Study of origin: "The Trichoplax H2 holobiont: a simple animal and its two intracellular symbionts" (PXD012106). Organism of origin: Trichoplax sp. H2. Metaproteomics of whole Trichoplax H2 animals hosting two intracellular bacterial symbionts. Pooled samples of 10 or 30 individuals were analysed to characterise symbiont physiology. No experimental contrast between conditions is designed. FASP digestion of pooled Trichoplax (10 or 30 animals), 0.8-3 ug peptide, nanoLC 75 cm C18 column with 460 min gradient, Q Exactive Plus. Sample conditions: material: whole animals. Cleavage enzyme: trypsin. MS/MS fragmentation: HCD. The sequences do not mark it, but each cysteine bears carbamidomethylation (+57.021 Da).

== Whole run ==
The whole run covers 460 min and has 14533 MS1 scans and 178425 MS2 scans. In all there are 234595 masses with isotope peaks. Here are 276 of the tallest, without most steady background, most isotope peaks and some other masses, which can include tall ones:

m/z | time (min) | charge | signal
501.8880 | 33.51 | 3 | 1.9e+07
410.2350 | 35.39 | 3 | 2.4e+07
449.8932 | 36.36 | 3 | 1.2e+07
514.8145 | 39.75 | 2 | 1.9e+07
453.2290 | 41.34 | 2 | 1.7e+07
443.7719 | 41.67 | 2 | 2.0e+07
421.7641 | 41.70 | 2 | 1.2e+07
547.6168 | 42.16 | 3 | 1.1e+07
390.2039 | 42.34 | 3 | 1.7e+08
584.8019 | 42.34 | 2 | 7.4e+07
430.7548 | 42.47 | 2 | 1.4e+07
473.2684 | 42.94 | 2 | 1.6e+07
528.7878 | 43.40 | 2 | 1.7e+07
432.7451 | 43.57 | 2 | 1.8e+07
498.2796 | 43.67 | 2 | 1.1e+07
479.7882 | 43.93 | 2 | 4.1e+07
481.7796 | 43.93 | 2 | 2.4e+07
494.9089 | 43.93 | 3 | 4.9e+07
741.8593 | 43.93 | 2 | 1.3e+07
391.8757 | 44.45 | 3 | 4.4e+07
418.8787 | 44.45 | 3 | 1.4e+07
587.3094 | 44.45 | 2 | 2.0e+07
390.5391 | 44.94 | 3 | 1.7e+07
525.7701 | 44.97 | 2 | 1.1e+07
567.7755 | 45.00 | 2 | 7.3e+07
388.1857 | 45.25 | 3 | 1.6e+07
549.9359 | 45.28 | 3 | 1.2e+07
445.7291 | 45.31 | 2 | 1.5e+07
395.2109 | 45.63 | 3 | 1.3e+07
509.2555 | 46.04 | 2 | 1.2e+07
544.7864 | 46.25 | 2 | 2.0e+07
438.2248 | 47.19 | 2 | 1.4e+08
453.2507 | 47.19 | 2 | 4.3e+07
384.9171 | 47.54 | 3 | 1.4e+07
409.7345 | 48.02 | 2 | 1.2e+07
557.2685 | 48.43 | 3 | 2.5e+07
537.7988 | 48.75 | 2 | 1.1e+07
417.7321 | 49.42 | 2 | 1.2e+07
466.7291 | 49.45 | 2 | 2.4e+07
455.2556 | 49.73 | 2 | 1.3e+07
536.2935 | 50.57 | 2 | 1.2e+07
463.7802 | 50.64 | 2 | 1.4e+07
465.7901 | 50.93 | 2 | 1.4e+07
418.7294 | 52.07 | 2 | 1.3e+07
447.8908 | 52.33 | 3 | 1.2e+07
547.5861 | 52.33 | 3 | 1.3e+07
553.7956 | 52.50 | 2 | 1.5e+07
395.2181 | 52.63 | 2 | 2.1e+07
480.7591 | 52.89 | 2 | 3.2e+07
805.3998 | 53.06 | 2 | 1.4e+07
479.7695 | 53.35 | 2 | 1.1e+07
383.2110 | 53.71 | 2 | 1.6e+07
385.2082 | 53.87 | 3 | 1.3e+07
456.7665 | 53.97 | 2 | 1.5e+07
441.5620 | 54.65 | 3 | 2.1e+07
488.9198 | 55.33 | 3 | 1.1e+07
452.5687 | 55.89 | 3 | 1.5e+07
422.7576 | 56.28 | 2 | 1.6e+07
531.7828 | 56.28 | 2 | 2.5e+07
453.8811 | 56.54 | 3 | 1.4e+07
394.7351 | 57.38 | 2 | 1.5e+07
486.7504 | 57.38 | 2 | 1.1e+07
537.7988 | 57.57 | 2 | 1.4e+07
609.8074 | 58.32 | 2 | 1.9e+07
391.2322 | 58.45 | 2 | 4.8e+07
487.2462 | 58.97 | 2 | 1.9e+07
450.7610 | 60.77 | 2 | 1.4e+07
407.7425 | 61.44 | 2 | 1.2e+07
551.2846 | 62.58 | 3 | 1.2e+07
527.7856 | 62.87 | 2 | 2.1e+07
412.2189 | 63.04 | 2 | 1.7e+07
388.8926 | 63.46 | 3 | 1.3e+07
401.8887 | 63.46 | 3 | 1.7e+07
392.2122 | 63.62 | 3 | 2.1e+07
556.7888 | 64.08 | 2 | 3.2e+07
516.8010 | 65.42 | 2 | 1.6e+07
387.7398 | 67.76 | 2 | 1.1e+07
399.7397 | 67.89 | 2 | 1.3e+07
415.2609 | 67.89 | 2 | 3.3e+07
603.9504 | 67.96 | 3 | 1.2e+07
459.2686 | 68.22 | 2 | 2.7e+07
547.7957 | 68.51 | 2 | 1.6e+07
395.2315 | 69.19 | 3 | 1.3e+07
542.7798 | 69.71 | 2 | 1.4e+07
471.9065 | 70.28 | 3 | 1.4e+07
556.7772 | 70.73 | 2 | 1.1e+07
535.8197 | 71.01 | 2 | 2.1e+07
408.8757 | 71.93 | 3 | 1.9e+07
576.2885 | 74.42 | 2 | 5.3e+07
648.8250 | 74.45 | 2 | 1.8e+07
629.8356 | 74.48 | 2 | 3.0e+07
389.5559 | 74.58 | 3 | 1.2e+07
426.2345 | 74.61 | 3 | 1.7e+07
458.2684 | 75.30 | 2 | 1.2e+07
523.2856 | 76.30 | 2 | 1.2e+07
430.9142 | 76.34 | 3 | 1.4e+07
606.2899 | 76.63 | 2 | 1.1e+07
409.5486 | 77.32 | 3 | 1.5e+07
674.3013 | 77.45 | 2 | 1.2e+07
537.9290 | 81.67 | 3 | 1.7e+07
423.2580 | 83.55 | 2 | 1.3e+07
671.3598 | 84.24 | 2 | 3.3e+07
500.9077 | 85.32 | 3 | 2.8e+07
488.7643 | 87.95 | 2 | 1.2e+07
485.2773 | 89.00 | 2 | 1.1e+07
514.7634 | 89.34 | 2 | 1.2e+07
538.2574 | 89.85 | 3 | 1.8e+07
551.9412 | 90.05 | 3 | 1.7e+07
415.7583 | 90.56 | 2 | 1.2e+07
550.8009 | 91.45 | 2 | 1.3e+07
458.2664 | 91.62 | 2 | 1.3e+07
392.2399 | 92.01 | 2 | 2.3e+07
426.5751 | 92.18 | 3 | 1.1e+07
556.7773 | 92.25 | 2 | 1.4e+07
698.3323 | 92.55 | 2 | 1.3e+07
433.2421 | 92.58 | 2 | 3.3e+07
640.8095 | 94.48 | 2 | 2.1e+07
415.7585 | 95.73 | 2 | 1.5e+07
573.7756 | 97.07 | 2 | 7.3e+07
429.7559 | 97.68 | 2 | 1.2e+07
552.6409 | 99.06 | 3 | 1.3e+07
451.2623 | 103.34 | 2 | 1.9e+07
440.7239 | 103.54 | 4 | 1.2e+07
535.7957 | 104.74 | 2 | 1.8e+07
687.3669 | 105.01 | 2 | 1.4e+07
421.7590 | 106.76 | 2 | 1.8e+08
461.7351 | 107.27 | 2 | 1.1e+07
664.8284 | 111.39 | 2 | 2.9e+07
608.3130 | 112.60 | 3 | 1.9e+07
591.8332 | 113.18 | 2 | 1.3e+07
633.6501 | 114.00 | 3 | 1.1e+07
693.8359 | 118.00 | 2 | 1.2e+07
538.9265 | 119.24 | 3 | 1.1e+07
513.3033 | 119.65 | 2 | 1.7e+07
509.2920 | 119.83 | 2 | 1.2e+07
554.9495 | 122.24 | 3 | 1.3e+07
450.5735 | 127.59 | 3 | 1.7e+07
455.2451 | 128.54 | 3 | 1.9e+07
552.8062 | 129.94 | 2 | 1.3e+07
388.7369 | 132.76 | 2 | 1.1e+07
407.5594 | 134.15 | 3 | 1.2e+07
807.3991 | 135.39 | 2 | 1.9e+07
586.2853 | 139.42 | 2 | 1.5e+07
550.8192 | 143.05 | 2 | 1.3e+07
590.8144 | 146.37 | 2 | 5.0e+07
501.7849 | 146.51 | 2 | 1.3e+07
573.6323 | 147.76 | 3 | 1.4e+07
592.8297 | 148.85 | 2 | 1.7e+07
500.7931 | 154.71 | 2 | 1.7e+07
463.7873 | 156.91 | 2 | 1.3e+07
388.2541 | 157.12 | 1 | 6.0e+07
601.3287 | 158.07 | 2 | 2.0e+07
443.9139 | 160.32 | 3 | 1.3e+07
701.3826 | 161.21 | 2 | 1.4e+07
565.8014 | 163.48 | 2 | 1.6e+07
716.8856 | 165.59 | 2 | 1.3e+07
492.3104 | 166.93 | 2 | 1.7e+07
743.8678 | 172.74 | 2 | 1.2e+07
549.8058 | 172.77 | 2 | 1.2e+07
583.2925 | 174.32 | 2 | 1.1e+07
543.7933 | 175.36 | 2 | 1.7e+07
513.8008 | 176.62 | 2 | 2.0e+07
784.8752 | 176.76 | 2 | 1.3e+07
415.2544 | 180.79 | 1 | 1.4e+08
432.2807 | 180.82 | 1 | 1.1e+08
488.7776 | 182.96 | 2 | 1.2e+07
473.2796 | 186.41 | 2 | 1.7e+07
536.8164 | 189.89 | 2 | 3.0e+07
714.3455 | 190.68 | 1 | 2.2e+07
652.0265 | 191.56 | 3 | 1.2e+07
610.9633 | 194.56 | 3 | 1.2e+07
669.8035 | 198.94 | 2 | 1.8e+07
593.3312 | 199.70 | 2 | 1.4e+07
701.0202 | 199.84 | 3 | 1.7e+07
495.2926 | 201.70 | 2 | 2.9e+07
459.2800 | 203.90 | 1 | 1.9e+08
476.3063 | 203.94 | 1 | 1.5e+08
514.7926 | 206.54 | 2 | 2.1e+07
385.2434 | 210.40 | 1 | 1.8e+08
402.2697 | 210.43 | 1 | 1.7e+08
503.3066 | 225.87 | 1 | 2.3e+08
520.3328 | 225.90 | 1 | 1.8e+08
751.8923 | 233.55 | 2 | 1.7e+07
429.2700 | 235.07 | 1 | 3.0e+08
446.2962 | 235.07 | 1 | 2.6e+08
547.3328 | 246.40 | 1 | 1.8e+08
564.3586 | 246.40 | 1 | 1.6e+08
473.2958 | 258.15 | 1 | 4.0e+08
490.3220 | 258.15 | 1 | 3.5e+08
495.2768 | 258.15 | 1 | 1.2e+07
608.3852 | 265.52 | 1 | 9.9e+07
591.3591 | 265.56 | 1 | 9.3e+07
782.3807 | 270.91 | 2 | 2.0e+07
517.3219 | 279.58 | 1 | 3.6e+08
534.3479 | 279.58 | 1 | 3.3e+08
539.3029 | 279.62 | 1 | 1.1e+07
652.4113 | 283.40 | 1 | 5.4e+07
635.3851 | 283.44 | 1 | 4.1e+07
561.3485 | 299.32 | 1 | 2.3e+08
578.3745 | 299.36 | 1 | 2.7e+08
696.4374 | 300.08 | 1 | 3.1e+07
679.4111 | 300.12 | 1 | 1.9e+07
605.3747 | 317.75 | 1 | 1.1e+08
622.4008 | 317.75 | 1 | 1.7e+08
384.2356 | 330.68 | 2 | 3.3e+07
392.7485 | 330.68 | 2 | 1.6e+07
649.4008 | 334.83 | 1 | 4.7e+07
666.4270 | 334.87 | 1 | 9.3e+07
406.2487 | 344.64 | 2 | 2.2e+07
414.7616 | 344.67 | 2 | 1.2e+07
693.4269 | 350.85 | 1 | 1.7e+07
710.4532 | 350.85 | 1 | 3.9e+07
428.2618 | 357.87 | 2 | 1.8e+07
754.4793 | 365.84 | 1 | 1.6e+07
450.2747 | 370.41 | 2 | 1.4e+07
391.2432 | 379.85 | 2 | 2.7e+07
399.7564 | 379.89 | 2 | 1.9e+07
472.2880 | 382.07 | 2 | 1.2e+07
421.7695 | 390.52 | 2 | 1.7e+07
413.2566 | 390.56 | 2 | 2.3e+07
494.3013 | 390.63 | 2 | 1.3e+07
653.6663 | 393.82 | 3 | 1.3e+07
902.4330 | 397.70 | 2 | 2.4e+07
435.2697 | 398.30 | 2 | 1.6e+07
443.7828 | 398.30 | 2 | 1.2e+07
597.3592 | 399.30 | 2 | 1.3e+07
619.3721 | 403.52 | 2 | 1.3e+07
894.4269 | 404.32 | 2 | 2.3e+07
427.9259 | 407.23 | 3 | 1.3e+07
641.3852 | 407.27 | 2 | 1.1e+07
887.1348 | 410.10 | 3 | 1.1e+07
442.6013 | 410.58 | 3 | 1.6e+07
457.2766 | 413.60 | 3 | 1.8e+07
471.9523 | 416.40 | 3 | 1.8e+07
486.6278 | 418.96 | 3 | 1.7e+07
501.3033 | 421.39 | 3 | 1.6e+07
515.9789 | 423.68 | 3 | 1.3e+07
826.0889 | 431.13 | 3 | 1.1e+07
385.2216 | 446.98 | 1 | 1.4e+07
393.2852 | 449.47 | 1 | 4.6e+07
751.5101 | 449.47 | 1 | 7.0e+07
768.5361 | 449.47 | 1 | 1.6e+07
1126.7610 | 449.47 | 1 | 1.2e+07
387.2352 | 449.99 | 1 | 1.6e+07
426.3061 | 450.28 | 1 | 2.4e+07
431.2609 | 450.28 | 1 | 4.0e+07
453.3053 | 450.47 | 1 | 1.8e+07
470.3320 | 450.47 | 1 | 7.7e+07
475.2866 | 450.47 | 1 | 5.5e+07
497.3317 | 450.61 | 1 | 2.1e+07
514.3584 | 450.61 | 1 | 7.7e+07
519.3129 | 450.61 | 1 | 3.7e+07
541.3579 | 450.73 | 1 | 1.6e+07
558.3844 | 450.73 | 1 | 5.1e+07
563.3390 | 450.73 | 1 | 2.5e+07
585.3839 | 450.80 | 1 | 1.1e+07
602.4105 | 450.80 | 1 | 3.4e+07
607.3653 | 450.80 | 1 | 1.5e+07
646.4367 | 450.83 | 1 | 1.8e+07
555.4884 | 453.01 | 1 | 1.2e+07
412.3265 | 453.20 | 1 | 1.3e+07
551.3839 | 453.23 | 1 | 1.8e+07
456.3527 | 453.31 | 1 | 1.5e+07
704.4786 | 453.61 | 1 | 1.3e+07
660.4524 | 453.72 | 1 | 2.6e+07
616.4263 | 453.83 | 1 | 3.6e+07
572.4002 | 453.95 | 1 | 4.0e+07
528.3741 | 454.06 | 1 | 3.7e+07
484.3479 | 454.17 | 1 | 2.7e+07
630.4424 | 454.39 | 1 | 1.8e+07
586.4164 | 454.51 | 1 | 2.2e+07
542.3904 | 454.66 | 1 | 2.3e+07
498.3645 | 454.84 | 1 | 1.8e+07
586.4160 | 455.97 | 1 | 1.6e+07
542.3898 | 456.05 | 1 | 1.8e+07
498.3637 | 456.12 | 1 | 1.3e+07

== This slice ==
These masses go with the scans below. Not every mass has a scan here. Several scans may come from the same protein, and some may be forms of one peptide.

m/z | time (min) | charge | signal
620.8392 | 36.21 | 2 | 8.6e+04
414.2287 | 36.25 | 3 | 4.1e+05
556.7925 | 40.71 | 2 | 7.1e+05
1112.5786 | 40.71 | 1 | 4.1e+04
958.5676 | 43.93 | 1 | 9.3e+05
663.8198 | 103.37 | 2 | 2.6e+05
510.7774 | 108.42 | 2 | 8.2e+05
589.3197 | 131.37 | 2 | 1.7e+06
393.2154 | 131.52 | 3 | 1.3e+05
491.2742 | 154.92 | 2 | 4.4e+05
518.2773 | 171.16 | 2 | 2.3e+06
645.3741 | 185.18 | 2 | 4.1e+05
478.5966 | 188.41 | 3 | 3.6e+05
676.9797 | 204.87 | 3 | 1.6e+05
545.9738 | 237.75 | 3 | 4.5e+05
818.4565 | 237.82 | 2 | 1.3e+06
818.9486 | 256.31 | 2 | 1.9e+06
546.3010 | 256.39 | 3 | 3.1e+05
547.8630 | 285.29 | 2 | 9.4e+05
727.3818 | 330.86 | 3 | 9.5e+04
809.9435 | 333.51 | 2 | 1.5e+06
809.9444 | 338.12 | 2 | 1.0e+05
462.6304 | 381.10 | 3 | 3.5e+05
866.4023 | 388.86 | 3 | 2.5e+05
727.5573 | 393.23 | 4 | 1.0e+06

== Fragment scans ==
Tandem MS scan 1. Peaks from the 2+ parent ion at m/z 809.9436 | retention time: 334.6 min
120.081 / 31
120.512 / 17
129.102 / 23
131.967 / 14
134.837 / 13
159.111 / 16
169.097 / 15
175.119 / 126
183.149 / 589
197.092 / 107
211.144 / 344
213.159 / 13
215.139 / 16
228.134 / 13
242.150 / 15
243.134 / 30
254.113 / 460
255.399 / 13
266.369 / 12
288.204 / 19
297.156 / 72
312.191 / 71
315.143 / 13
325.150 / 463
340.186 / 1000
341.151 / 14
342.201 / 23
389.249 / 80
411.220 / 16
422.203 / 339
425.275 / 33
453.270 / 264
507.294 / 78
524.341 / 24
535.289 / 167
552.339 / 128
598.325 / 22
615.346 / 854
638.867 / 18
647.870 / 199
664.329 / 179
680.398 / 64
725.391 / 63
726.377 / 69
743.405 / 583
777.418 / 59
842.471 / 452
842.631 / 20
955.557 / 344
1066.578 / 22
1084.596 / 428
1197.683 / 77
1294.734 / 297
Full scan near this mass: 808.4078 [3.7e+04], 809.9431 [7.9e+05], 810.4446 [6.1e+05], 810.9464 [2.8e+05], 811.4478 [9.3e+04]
What each peak is: 169.10 = a2, 175.12 = y1, 183.15 = int. PL-CO, 197.09 = b2, 211.14 = int. PL, 213.16 = int. LV, 215.14 = int. TL, 228.13 = int. VQ, 243.13 = int. LE, 254.11 = b3, 288.20 = y2, 297.16 = a4, 325.15 = b4, 340.19 = int. PLE, 342.20 = int. ELV, 389.25 = y3, 411.22 = int. APLE, 422.20 = b5, 453.27 = int. PLEL, 507.29 = a6, 535.29 = b6, 552.34 = int. PLELV, 598.33 = y5-NH3, 615.35 = y5, 638.87 = y11-H2O^2+, 647.87 = y11^2+, 664.33 = b7, 680.40 = int. PLELVQ, 725.39 = y6-H2O, 726.38 = y6-NH3, 743.41 = y6, 777.42 = b8, 842.47 = y7, 955.56 = y8, 1084.60 = y9, 1197.68 = y10, 1294.73 = y11
Assignment: VN[Ammonia-loss]GAPLELVQPETLR 75%

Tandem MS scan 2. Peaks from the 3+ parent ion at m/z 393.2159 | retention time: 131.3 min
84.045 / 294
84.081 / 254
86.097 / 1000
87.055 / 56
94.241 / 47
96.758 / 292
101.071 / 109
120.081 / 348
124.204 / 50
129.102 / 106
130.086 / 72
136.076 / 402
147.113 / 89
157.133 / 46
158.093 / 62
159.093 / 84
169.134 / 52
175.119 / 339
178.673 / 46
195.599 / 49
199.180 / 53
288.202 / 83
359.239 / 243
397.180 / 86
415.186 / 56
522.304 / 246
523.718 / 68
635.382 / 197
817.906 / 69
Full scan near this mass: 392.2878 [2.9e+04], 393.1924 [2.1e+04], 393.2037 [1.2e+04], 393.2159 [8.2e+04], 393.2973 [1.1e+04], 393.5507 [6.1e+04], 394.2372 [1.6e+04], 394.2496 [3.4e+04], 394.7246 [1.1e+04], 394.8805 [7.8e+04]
What each peak is: 84.05 = imm. Q-NH3, 86.10 = imm. L/I, 87.06 = a2, 101.07 = imm. Q, 136.08 = imm. Y, 158.09 = y1-NH3, 175.12 = y1, 288.20 = y2, 359.24 = y3, 397.18 = b6-H2O, 415.19 = b6, 522.30 = y4, 635.38 = y5
Assignment: GGGATAQLYAIR 99%

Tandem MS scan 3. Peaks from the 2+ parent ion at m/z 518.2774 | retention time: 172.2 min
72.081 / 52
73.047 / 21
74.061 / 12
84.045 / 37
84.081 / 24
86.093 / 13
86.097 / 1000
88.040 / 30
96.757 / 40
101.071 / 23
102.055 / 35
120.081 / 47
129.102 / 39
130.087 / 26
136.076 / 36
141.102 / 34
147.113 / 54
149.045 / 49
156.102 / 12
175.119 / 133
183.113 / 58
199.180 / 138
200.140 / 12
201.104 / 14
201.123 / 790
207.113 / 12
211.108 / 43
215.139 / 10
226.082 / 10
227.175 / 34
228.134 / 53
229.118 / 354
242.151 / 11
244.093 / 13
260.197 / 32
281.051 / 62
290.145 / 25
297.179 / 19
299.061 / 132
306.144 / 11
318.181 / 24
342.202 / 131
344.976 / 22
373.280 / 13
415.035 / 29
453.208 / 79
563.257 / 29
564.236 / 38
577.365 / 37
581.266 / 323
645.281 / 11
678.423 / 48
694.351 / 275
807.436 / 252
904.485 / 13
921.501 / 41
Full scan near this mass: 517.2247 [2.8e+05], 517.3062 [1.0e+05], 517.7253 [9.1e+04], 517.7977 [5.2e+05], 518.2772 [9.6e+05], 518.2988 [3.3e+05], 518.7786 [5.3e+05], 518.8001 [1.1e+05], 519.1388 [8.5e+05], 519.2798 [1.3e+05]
What each peak is: 84.05 = imm. Q-NH3, 86.10 = imm. L/I, 88.04 = a1, 101.07 = imm. Q, 136.08 = imm. Y, 175.12 = y1, 199.18 = int. IL-CO, 201.12 = a2, 211.11 = b2-H2O, 227.18 = int. IL, 229.12 = b2, 242.15 = int. IQ, 290.15 = y2, 342.20 = b3, 453.21 = y3, 563.26 = y4-H2O, 564.24 = y4-NH3, 581.27 = y4, 694.35 = y5, 807.44 = y6
Assignment: DILIQYDR 99%

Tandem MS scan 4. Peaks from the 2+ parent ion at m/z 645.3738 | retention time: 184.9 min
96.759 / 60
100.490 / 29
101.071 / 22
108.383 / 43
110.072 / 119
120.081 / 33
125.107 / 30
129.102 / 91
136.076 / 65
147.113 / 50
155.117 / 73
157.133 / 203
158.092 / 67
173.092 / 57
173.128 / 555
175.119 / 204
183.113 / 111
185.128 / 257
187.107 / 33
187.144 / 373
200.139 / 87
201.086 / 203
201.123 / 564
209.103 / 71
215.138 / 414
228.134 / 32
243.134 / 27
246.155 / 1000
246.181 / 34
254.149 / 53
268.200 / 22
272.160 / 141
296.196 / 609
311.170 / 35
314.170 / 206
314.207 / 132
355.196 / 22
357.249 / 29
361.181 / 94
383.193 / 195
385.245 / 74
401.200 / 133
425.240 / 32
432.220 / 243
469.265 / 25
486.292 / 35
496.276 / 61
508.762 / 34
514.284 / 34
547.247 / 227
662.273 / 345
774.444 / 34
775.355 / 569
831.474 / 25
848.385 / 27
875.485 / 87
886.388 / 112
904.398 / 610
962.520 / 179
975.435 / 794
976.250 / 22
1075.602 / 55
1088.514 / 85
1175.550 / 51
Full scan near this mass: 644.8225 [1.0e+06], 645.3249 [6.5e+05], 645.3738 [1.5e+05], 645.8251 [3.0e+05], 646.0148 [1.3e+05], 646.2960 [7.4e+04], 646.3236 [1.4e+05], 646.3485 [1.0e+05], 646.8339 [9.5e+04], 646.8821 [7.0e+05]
What each peak is: 101.07 = imm. Q, 158.09 = y1-NH3, 175.12 = y1, 187.14 = a2, 215.14 = b2, 774.44 = y7, 875.49 = y8, 962.52 = y9, 1075.60 = y10
Assignment: TLISTGSQLTLR 90%
Likely co-fragmented peptide: LSIAELDDADAR [z=2] - 201.12 = b2, 246.16 = y2, 314.21 = b3, 361.18 = y3, 385.25 = b4, 432.22 = y4, 514.28 = b5, 547.25 = y5, 662.27 = y6, 775.36 = y7, 904.40 = y8, 975.44 = y9, 1088.51 = y10, 1175.55 = y11

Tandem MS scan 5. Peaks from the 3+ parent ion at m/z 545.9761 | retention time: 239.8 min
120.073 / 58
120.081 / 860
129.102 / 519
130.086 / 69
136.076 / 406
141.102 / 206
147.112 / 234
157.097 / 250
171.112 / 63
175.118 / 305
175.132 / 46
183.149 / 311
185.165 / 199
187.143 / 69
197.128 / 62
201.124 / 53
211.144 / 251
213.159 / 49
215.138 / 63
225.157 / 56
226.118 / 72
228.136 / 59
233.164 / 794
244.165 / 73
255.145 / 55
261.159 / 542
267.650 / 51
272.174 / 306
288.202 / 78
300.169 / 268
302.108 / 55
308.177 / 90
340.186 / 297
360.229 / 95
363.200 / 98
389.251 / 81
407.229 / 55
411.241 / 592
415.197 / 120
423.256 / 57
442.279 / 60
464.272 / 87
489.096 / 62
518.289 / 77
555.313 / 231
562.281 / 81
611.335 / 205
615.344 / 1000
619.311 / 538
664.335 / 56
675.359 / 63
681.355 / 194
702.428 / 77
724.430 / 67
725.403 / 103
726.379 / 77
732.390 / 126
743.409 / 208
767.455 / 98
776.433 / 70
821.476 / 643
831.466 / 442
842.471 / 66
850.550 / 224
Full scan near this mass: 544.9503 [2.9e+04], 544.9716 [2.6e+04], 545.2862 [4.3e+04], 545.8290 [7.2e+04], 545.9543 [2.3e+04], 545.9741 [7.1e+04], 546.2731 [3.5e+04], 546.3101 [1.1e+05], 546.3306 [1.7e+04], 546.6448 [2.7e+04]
What each peak is: 175.12 = y1, 288.20 = y2, 308.18 = y5^2+, 363.20 = y6-H2O^2+, 389.25 = y3, 518.29 = y4, 615.34 = y5, 664.34 = b7-NH3, 681.36 = b7, 725.40 = y6-H2O, 726.38 = y6-NH3, 743.41 = y6, 776.43 = b8-H2O, 842.47 = y7
Assignment: VNGAPLELVQPETLR 99%

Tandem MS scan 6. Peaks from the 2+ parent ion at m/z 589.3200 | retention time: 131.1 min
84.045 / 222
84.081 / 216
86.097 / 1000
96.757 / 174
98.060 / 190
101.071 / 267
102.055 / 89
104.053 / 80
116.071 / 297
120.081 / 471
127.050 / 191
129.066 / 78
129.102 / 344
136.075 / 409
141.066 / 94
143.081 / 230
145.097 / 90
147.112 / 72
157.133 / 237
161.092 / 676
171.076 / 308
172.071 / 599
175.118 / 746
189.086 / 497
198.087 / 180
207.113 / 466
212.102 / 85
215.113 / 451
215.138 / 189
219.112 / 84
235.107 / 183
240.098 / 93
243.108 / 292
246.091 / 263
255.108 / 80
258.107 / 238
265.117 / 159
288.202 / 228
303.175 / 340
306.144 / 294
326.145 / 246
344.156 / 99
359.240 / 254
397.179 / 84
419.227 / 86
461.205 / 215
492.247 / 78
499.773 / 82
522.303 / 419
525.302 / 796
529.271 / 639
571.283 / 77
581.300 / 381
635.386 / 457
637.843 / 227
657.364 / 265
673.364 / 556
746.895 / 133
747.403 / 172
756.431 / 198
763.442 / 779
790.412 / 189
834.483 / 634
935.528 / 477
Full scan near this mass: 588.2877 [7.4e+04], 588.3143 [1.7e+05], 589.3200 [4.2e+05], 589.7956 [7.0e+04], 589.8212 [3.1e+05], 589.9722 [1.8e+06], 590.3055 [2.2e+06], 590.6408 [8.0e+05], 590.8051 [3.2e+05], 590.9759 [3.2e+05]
Same neutral mass as scan 2, in a different charge state and at about the same time. Shared peaks include that scan's y1, y2, y3, y4 and y5.
What each peak is: 84.05 = imm. Q-NH3, 86.10 = imm. L/I, 101.07 = imm. Q, 136.08 = imm. Y, 172.07 = b3, 175.12 = y1, 215.11 = a4, 243.11 = b4, 288.20 = y2, 326.15 = b5-H2O, 344.16 = b5, 359.24 = y3, 397.18 = b6-H2O, 522.30 = y4, 635.39 = y5, 763.44 = y6, 834.48 = y7, 935.53 = y8
Assignment: GGGATAQLYAIR 99%

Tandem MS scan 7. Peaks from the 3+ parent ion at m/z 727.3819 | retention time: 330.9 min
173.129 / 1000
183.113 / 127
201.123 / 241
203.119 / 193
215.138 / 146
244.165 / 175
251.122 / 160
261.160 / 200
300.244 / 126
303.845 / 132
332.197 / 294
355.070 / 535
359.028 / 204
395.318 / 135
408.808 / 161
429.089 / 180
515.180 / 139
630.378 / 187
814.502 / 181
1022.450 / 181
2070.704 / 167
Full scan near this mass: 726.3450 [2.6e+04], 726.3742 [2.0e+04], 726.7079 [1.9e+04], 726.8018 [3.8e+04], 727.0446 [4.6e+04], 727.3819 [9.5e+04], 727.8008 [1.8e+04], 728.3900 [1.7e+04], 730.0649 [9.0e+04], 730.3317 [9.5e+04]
What each peak is: nothing assigned
Assignment: unidentified

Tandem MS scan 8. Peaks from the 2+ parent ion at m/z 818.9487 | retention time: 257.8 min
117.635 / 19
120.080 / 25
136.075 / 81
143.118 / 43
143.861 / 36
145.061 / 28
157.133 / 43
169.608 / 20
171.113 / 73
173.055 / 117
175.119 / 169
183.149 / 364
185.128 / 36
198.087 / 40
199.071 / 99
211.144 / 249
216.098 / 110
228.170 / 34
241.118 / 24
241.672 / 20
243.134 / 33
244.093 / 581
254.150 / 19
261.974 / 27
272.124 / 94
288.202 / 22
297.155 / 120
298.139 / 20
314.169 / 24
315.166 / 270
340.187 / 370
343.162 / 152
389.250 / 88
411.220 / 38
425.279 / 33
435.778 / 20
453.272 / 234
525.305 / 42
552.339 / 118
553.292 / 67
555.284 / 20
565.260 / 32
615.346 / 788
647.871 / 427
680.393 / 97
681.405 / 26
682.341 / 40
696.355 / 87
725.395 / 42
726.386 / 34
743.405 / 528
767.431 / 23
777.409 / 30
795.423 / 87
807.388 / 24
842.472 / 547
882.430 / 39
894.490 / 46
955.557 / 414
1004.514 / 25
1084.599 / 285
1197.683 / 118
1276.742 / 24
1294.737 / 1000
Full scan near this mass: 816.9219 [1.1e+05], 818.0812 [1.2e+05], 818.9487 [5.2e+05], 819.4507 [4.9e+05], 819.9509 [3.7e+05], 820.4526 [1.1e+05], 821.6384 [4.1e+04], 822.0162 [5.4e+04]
Compared with scan 5, this peptide measures about 0.98 Da heavier. The peaks in common include scan 5's y1, y2, y3, y5, y6 and y7. Moved by the same mass: scan 5's b7 to 682.34.
What each peak is: 145.06 = int. N[Deamidated]G-CO, 173.06 = int. N[Deamidated]G, 175.12 = y1, 183.15 = int. PL-CO, 211.14 = int. PL, 243.13 = int. LE, 244.09 = int. N[Deamidated]GA, 272.12 = b3, 288.20 = y2, 315.17 = a4, 340.19 = int. PLE, 343.16 = b4, 389.25 = y3, 411.22 = int. APLE, 453.27 = int. PLEL, 552.34 = int. PLELV, 615.35 = y5, 647.87 = y11^2+, 680.39 = int. PLELVQ, 682.34 = b7, 725.40 = y6-H2O, 743.41 = y6, 767.43 = a8, 777.41 = b8-H2O, 795.42 = b8, 842.47 = y7, 894.49 = b9, 955.56 = y8, 1084.60 = y9, 1197.68 = y10, 1294.74 = y11
Assignment: VN[Deamidated]GAPLELVQPETLR 99%

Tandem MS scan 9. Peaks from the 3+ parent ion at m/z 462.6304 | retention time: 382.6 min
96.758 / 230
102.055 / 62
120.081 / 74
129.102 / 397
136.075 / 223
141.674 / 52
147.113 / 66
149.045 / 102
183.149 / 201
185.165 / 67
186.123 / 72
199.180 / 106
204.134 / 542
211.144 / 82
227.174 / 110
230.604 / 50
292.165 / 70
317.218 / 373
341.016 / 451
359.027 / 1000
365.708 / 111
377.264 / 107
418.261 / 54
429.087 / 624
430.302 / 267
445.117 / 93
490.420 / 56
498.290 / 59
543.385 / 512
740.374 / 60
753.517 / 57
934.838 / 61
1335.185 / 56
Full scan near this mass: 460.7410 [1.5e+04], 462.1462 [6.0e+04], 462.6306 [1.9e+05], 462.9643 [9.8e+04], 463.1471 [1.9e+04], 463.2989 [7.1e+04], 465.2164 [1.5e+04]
What each peak is: 102.06 = imm. E, 129.10 = y1-H2O, 136.08 = imm. Y, 147.11 = y1, 186.12 = y2-H2O, 204.13 = y2, 292.17 = b2, 317.22 = y3, 365.71 = b6^2+, 377.26 = y7^2+, 430.30 = y4, 543.39 = y5, 753.52 = y7
Assignment: YKVLEPILLLGK 99%

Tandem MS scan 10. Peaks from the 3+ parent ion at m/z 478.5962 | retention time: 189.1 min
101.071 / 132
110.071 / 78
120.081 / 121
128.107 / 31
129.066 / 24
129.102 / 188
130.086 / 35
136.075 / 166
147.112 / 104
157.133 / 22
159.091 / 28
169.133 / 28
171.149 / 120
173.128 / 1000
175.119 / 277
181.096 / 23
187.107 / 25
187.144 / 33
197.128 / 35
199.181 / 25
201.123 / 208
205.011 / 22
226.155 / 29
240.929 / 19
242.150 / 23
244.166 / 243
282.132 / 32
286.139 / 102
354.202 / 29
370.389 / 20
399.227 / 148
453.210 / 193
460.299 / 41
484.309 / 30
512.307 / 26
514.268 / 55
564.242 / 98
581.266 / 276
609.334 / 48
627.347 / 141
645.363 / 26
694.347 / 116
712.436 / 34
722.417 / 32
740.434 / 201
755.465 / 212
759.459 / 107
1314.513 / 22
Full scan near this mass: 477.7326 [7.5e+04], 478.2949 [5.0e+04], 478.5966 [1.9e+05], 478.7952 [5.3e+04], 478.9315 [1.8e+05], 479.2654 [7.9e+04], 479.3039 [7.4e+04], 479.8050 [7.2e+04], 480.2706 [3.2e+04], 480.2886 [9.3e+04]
Compared with scan 3, the neutral mass is about 398.23 Da heavier. Recurring here: that scan's y1, y3, y4 and y5. Moved by the same mass: scan 3's b2 to 627.35 (b5 here), b3 to 740.43 (b6 here).
What each peak is: 101.07 = imm. Q, 136.08 = imm. Y, 175.12 = y1, 282.13 = y4-H2O^2+, 399.23 = b3, 453.21 = y3, 514.27 = b4, 564.24 = y4-NH3, 581.27 = y4, 609.33 = b5-H2O, 627.35 = b5, 694.35 = y5, 712.44 = a6, 722.42 = b6-H2O, 740.43 = b6
Assignment: EIRDILIQYDR 99%

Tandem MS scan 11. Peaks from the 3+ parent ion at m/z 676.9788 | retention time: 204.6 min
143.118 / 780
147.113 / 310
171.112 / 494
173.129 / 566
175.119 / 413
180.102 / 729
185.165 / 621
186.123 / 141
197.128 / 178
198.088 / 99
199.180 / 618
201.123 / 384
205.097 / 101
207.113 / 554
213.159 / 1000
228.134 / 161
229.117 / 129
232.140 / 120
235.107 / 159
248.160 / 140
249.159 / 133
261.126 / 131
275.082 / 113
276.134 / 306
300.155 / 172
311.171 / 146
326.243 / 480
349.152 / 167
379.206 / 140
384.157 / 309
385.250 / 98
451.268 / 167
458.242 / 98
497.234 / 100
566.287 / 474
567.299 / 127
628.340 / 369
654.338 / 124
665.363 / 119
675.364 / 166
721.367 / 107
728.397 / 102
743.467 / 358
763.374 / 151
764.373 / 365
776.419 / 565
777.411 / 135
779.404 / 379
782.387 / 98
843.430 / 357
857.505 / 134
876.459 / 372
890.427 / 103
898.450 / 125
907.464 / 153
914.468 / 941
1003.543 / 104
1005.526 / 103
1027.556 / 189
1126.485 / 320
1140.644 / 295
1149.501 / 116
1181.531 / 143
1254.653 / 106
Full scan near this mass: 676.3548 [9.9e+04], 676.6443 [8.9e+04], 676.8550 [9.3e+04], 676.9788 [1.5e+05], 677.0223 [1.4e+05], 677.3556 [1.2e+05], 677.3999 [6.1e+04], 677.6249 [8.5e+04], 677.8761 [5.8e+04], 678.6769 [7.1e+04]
What each peak is: 175.12 = y1, 207.11 = a2, 235.11 = b2, 349.15 = b3, 451.27 = y3, 566.29 = y4, 665.36 = y5, 779.40 = y6, 890.43 = y7-NH3, 907.46 = y7, 1181.53 = y9
Assignment: SFNLEAGQNCQNVDYLR as its M+1 isotope 98%

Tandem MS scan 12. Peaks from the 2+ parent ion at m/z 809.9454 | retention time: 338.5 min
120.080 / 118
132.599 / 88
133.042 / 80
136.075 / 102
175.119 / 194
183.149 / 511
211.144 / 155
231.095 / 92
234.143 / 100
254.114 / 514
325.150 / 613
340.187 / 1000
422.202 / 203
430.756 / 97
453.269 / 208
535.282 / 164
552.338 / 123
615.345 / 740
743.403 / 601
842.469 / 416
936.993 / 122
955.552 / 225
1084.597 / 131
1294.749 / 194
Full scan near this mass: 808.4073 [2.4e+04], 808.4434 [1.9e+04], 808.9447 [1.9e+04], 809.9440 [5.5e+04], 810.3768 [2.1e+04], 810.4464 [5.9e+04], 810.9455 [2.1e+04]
Compared with scan 5, the neutral mass is about 17.03 Da lighter. Shared peaks include that scan's y1, y5, y6 and y7.
What each peak is: 175.12 = y1, 183.15 = int. PL-CO, 211.14 = int. PL, 231.10 = int. ET, 254.11 = b3, 325.15 = b4, 340.19 = int. PLE, 422.20 = b5, 453.27 = int. PLEL, 535.28 = b6, 552.34 = int. PLELV, 615.35 = y5, 743.40 = y6, 842.47 = y7, 955.55 = y8, 1084.60 = y9
Assignment: VN[Ammonia-loss]GAPLELVQPETLR 70%

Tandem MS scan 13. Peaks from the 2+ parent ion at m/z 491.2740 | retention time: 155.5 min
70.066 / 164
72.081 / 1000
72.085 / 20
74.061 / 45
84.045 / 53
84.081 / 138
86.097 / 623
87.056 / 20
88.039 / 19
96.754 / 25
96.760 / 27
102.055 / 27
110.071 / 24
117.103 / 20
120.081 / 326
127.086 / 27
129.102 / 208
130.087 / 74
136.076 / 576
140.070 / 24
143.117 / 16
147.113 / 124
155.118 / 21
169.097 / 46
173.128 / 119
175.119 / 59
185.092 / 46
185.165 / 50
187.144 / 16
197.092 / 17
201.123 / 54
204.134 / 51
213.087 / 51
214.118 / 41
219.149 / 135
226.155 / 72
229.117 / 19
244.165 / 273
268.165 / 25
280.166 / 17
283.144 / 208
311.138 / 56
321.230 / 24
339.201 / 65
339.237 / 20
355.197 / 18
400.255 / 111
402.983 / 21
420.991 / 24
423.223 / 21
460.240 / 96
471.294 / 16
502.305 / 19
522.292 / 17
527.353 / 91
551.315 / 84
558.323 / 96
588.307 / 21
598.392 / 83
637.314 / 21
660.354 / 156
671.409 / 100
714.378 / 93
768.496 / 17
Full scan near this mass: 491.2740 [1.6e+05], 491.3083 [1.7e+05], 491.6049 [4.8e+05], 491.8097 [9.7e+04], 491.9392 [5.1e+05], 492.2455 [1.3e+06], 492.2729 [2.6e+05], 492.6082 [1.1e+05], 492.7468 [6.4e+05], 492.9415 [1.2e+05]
What each peak is: 70.07 = imm. P, 72.08 = imm. V, 84.08 = imm. K-NH3, 86.10 = imm. L/I, 120.08 = imm. F, 129.10 = y1-H2O, 130.09 = y1-NH3, 136.08 = imm. Y, 147.11 = y1, 169.10 = int. AP, 173.13 = int. IS-CO, 201.12 = int. IS, 204.13 = y2, 268.17 = int. APV, 283.14 = a2, 311.14 = b2, 355.20 = int. SAPV, 400.26 = y4, 471.29 = y5, 558.32 = y6, 671.41 = y7
Assignment: YFISAPVGK 99%
Likely co-fragmented peptide: KPLPDYVSISEPK [z=3] - 226.16 = b2, 244.17 = y2, 339.24 = b3, 460.24 = y4, 551.32 = b5, 660.35 = y6, 714.38 = b6

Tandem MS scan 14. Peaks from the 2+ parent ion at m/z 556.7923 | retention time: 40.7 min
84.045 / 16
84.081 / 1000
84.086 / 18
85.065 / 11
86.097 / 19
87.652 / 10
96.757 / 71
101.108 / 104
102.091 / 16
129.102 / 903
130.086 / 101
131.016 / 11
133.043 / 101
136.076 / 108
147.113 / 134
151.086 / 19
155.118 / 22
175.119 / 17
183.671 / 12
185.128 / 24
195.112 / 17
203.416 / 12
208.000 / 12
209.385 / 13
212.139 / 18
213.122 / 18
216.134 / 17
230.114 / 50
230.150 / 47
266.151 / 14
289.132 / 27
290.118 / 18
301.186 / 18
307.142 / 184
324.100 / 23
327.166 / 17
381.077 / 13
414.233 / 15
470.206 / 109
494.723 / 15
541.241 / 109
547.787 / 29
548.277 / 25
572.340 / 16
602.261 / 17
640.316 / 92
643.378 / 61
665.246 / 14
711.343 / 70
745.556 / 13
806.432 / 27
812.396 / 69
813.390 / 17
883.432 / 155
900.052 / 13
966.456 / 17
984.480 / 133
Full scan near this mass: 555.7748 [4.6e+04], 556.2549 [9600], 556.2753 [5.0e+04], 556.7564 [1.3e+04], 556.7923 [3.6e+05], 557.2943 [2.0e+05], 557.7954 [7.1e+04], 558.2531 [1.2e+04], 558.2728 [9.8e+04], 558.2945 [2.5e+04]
What each peak is: 84.08 = imm. K-NH3, 101.11 = a1, 129.10 = y1-H2O, 130.09 = y1-NH3, 133.04 = imm. C(cam), 136.08 = imm. Y, 147.11 = y1, 212.14 = b2-H2O, 213.12 = b2-NH3, 230.15 = b2, 289.13 = y2-H2O, 290.12 = y2-NH3, 301.19 = b3, 307.14 = y2, 470.21 = y3, 541.24 = y4, 547.79 = parent-H2O^2+, 548.28 = parent-NH3^2+, 572.34 = b6, 640.32 = y5, 643.38 = b7, 711.34 = y6, 806.43 = b8, 812.40 = y7, 883.43 = y8, 966.46 = b9, 984.48 = y9
Assignment: KTATAVAYCK 99%

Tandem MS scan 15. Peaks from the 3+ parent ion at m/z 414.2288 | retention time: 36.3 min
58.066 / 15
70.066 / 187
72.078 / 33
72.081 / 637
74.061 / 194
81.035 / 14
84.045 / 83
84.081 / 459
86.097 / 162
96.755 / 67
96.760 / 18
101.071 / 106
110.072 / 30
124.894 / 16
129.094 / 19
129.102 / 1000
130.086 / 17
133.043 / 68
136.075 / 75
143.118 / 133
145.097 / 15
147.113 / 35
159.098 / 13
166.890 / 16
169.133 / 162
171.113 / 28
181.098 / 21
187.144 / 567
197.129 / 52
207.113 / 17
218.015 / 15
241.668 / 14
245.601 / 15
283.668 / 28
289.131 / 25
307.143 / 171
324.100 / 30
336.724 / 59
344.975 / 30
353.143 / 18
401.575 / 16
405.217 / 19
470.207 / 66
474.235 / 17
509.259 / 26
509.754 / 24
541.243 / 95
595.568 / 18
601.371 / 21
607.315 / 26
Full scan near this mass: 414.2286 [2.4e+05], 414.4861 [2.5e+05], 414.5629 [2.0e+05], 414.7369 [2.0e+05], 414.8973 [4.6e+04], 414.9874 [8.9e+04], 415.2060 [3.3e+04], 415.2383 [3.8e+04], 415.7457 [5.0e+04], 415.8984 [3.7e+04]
Against scan 14, this peptide measures about 128.09 Da heavier. Recurring here: scan 14's y1, y2, y3 and y4.
What each peak is: 72.08 = imm. V, 74.06 = y1^2+, 84.08 = imm. K-NH3, 129.10 = b2^2+, 130.09 = y1-NH3, 133.04 = imm. C(cam), 136.08 = imm. Y, 147.11 = y1, 171.11 = b3-NH3^2+, 289.13 = y2-H2O, 307.14 = y2, 324.10 = int. YC, 470.21 = y3, 541.24 = y4, 601.37 = b6
Assignment: KKTATAVAYCK 99%

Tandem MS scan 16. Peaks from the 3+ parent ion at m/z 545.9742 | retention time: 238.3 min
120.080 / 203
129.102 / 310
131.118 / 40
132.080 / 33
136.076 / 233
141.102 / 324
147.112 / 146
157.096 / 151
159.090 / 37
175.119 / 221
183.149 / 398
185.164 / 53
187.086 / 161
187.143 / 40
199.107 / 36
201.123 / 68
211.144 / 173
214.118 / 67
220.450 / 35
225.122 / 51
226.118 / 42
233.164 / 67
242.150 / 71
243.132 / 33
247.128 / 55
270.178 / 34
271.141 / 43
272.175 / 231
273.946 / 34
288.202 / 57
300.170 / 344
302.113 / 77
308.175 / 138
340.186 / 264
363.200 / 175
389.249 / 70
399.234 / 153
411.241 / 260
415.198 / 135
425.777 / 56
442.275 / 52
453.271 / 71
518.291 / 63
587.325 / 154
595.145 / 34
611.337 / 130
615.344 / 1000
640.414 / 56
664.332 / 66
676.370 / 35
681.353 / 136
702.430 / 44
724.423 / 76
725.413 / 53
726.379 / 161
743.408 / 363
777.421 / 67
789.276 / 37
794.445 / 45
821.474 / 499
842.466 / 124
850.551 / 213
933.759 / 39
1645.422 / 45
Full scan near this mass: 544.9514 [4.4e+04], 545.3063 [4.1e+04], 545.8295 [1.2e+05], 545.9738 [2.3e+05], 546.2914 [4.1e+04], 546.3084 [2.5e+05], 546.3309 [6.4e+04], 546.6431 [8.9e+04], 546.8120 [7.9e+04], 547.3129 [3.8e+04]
Same precursor as scan 5, but 2 min earlier. Shared peaks include that scan's y1, y2, y3, y4, y5, y5^2+, y6 and y7.
What each peak is: 175.12 = y1, 214.12 = b2, 226.12 = int. GAP, 271.14 = b3, 288.20 = y2, 308.18 = y5^2+, 340.19 = int. PLE, 363.20 = y6-H2O^2+, 389.25 = y3, 453.27 = int. PLEL, 518.29 = y4, 615.34 = y5, 664.33 = b7-NH3, 681.35 = b7, 726.38 = y6-NH3, 743.41 = y6, 777.42 = b8-NH3, 794.45 = b8, 842.47 = y7
Assignment: VNGAPLELVQPETLR 99%
Likely co-fragmented peptide: GVIPLSTYLK [z=2] - 147.11 = y1, 157.10 = b2, 270.18 = b3, 611.34 = y5, 724.42 = y6, 821.47 = y7

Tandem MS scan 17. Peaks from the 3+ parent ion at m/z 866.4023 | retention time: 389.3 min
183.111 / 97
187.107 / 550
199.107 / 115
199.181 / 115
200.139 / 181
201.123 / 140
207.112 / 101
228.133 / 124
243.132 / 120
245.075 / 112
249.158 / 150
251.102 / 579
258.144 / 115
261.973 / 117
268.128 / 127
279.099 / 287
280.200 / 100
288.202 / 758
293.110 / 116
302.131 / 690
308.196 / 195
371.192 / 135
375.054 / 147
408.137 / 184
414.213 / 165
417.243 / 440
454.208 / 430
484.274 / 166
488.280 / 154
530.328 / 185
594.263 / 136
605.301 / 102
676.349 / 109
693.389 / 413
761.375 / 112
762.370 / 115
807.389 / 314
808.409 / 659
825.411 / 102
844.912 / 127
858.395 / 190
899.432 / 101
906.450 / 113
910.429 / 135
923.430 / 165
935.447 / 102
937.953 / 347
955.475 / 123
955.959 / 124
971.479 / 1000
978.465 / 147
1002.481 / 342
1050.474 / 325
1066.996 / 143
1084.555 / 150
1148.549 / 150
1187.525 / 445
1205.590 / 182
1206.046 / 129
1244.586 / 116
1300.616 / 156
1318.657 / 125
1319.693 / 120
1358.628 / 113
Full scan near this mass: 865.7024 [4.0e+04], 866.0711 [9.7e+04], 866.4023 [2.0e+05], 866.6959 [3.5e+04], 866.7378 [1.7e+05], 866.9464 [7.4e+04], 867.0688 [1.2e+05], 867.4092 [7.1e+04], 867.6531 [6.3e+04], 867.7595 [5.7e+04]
What each peak is: 207.11 = a2, 288.20 = y2, 371.19 = int. GLEA, 417.24 = y3, 530.33 = y4, 693.39 = y5, 808.41 = y6, 971.48 = y7, 1084.56 = y8, 1244.59 = y9, 1358.63 = y10
Assignment: FSPTSYGLEAN[Deamidated]ANCIYDYIELR 55%; alternatively FSPTSYGLEANANCIYDYIELR as its M+1 isotope 30%
A deamidated peptide is hard to tell from a heavier isotope of the unmodified one.

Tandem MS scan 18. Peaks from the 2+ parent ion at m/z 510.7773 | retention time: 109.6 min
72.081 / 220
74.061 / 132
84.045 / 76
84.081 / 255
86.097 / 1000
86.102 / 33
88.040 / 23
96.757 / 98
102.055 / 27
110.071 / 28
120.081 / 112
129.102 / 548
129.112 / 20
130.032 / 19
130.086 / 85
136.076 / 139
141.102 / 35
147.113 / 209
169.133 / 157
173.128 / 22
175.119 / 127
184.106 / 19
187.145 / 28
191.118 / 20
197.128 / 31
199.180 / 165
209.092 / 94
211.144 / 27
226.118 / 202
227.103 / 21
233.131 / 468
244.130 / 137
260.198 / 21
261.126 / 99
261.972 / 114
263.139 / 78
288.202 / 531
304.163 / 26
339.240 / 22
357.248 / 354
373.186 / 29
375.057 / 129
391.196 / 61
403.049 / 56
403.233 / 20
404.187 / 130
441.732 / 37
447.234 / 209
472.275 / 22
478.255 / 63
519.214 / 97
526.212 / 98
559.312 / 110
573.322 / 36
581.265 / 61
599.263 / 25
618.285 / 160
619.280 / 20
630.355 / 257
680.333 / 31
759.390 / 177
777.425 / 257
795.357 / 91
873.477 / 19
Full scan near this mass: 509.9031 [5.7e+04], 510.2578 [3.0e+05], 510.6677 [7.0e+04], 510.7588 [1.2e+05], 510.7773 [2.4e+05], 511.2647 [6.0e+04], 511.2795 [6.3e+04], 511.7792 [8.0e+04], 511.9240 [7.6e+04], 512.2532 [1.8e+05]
What each peak is: 72.08 = imm. V, 84.08 = imm. K-NH3, 86.10 = imm. L/I, 88.04 = a1, 120.08 = imm. F, 129.11 = imm. R, 175.12 = y1, 226.12 = b2-H2O, 227.10 = b2-NH3, 244.13 = b2, 288.20 = y2, 373.19 = b3-H2O, 391.20 = b3, 403.23 = y3, 559.31 = y5, 630.36 = y6, 777.43 = y7
Assignment: DKFAGVDIR 99%
Likely co-fragmented peptide: M[Oxidation]LGETDPLK [z=2] - 147.11 = y1, 260.20 = y2, 261.13 = b2, 357.25 = y3, 472.28 = y4, 573.32 = y5, 759.39 = y7

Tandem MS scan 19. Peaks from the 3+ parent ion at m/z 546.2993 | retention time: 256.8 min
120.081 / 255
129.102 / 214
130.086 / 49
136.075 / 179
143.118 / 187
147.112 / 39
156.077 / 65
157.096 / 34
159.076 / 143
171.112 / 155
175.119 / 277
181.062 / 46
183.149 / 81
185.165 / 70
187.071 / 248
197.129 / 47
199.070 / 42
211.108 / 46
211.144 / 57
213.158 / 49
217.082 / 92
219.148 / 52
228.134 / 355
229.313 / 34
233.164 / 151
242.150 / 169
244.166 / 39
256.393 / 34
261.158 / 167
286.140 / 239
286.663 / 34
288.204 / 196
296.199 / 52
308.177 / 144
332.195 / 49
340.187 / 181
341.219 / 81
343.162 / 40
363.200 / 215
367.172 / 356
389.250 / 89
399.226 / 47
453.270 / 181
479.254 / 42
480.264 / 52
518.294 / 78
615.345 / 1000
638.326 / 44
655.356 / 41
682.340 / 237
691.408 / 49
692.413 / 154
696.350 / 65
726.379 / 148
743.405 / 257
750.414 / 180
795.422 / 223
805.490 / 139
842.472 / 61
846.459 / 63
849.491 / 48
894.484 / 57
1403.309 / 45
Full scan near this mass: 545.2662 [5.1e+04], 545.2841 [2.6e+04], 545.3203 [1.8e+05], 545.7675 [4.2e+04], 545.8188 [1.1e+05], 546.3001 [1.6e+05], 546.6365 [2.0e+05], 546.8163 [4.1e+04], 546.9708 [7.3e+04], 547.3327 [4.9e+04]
Same neutral mass as scan 8, at another charge. Recurring here: scan 8's b7, b8, y1, y2, y3, y5, y6 and y7.
What each peak is: 175.12 = y1, 288.20 = y2, 308.18 = y5^2+, 340.19 = int. PLE, 341.22 = int. LVQ, 343.16 = b4, 363.20 = y6-H2O^2+, 389.25 = y3, 453.27 = int. PLEL, 518.29 = y4, 615.35 = y5, 682.34 = b7, 726.38 = y6-NH3, 743.41 = y6, 795.42 = b8, 842.47 = y7
Assignment: VN[Deamidated]GAPLELVQPETLR 95%

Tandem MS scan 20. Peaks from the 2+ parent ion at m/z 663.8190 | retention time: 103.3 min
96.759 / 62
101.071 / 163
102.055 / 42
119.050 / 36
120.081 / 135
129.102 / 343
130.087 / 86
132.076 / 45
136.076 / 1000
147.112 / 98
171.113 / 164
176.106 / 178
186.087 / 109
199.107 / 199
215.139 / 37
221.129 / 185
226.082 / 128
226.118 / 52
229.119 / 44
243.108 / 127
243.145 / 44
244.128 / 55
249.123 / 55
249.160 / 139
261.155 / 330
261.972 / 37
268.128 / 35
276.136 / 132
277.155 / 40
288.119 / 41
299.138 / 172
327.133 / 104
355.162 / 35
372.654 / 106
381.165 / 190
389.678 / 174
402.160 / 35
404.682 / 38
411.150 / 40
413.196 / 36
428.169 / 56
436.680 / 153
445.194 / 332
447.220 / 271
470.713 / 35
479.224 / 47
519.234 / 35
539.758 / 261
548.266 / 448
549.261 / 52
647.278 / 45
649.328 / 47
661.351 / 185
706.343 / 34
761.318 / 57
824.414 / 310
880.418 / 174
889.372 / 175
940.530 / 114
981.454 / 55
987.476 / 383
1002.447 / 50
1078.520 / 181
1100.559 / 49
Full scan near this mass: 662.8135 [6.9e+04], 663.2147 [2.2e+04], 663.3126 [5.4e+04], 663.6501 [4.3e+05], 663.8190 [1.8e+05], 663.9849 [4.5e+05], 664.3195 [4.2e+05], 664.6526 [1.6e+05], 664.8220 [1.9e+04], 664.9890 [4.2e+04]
What each peak is: 120.08 = imm. F, 129.10 = y1-H2O, 130.09 = y1-NH3, 147.11 = y1, 221.13 = a2, 249.12 = b2, 447.22 = b4, 539.76 = y11^2+, 649.33 = y6, 706.34 = y7, 880.42 = y9, 981.45 = y10, 1078.52 = y11
Assignment: FTPTSSGPNSFGK 99%

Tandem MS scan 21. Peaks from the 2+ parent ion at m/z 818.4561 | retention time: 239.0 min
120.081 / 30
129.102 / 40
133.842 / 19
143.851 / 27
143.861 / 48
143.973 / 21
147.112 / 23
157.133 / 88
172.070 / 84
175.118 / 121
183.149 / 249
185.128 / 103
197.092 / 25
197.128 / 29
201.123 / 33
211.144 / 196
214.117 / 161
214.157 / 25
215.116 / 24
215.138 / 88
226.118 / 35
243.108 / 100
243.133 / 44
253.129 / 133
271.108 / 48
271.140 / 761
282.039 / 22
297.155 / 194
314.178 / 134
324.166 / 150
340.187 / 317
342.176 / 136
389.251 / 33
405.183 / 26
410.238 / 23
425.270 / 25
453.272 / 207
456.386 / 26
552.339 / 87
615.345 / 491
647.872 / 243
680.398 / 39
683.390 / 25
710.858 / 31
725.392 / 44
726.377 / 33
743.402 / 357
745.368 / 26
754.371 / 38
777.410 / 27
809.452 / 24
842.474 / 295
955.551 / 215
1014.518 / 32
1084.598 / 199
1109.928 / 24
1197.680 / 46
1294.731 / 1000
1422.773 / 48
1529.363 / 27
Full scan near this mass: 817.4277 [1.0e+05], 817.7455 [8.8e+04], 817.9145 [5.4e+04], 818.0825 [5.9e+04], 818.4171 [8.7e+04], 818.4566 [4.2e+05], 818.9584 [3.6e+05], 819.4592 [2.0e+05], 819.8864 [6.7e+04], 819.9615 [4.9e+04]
The same neutral mass as scan 16, at another charge. Shared peaks include that scan's b2, b3, y1, y3, y5, y6 and y7.
What each peak is: 172.07 = int. NG, 175.12 = y1, 183.15 = int. PL-CO, 197.09 = b2-NH3, 197.13 = int. TL-H2O, 211.14 = int. PL, 214.12 = b2, 215.14 = int. TL, 226.12 = int. QP, 243.11 = int. NGA, 243.13 = int. LE, 253.13 = b3-H2O, 271.14 = b3, 324.17 = b4-H2O, 340.19 = int. PLE, 342.18 = b4, 389.25 = y3, 453.27 = int. PLEL, 552.34 = int. PLELV, 615.35 = y5, 647.87 = y11^2+, 680.40 = int. PLELVQ, 683.39 = y12^2+, 725.39 = y6-H2O, 726.38 = y6-NH3, 743.40 = y6, 777.41 = b8-NH3, 809.45 = parent-H2O^2+, 842.47 = y7, 955.55 = y8, 1084.60 = y9, 1197.68 = y10, 1294.73 = y11
Assignment: VNGAPLELVQPETLR 99%

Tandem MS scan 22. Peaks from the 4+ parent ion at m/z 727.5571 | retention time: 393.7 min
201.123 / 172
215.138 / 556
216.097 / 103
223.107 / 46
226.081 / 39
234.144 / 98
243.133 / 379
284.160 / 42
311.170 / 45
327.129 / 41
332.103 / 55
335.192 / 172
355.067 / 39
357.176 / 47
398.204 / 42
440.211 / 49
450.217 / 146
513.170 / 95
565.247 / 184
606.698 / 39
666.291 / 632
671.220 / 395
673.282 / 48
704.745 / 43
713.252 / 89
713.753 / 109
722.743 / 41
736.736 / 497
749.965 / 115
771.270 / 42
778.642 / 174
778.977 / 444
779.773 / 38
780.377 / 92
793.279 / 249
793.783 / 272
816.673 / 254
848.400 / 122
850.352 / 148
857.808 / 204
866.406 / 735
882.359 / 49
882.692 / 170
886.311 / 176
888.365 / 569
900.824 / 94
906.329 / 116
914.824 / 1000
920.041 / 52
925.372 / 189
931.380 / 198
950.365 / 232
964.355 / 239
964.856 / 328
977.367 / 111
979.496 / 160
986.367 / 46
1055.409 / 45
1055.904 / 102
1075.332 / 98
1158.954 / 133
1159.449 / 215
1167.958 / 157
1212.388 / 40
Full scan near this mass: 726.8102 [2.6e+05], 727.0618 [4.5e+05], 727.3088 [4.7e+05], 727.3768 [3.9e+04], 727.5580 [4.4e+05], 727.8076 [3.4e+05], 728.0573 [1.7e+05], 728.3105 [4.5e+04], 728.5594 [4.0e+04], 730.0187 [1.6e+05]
What each peak is: nothing assigned
Assignment: unassigned

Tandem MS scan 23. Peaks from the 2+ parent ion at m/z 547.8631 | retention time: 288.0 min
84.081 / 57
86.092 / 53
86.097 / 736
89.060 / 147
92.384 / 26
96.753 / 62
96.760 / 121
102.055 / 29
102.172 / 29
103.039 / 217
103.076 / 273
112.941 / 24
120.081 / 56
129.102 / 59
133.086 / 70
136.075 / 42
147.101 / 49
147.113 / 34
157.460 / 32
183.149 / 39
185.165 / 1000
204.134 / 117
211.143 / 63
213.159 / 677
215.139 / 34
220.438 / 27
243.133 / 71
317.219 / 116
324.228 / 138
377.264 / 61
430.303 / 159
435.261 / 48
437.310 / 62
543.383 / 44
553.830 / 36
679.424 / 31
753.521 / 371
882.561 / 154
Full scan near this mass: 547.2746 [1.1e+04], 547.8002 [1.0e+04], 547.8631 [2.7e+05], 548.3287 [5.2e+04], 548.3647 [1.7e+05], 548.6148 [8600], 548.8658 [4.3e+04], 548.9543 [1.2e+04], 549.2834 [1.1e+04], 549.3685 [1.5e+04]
Relative to scan 9, this peptide measures about 291.16 Da lighter. The peaks in common include that scan's y1, y2, y3, y4, y5, y7 and y7^2+.
What each peak is: 84.08 = imm. K-NH3, 86.10 = imm. L/I, 102.06 = imm. E, 129.10 = y1-H2O, 147.11 = y1, 183.15 = int. PI-CO, 185.17 = a2, 204.13 = y2, 211.14 = int. PI, 213.16 = b2, 215.14 = int. LE-CO, 243.13 = int. LE, 317.22 = y3, 324.23 = int. PIL, 377.26 = y7^2+, 430.30 = y4, 437.31 = int. PILL, 543.38 = y5, 753.52 = y7, 882.56 = y8
Assignment: VLEPILLLGK 99%

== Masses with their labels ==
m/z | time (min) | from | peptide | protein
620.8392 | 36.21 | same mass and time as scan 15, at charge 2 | KKTATAVAYCK | Small ribosomal subunit protein uS9 (B3RL04)
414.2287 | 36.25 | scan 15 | KKTATAVAYCK | Small ribosomal subunit protein uS9 (B3RL04)
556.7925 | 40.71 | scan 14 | KTATAVAYCK | Small ribosomal subunit protein uS9 (B3RL04)
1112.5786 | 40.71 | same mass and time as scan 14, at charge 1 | KTATAVAYCK | Small ribosomal subunit protein uS9 (B3RL04)
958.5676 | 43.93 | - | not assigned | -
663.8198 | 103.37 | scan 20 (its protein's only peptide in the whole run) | FTPTSSGPNSFGK | PEST proteolytic signal-containing nuclear protein (B3S9K6) (rests on one peptide)
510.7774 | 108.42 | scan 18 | DKFAGVDIR | Small ribosomal subunit protein uS9 (B3RL04)
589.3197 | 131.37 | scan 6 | GGGATAQLYAIR | Small ribosomal subunit protein uS9 (B3RL04)
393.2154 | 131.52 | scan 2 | GGGATAQLYAIR | Small ribosomal subunit protein uS9 (B3RL04)
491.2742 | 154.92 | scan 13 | YFISAPVGK | Cubilin (B3RPJ1)
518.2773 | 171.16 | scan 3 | DILIQYDR | Small ribosomal subunit protein uS9 (B3RL04)
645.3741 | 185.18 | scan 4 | TLISTGSQLTLR | Cubilin (B3RPJ1)
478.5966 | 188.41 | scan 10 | EIRDILIQYDR | Small ribosomal subunit protein uS9 (B3RL04)
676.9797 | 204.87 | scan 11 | SFNLEAGQNCQNVDYLR as its M+1 isotope | Cubilin (B3RPJ1)
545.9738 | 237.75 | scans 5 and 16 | VNGAPLELVQPETLR | Small ribosomal subunit protein uS9 (B3RL04)
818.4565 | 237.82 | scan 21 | VNGAPLELVQPETLR | Small ribosomal subunit protein uS9 (B3RL04)
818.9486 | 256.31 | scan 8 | VN[Deamidated]GAPLELVQPETLR | Small ribosomal subunit protein uS9 (B3RL04)
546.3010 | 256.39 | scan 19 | VN[Deamidated]GAPLELVQPETLR | Small ribosomal subunit protein uS9 (B3RL04)
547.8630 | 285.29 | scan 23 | VLEPILLLGK | Small ribosomal subunit protein uS9 (B3RL04)
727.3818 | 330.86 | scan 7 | not assigned | -
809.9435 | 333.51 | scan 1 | VN[Ammonia-loss]GAPLELVQPETLR (uncertain) | Small ribosomal subunit protein uS9 (B3RL04), if the peptide is right
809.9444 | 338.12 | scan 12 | VN[Ammonia-loss]GAPLELVQPETLR (uncertain) | Small ribosomal subunit protein uS9 (B3RL04), if the peptide is right
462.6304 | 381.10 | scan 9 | YKVLEPILLLGK | Small ribosomal subunit protein uS9 (B3RL04)
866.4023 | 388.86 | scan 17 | FSPTSYGLEAN[Deamidated]ANCIYDYIELR (uncertain) | Cubilin (B3RPJ1)
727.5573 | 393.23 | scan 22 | not assigned | -

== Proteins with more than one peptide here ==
- Scans 2, 3, 5, 6, 8, 9, 10, 14, 15, 16, 18, 19, 21 and 23: 9 peptides of Small ribosomal subunit protein uS9 (TRIADDRAFT_35244, B3RL04, Trichoplax adhaerens). These scans cover residues 11-21, 29-64, 69-80 and 102-112 of its 141 residues. Scans 1 and 12 may belong here too.
- Scans 4, 11, 13 and 17: 4 peptides of Cubilin (TRIADDRAFT_53561, B3RPJ1, Trichoplax adhaerens). These scans cover residues 2630-2641, 2705-2721, 2933-2954 and 3236-3244 of its 3339 residues.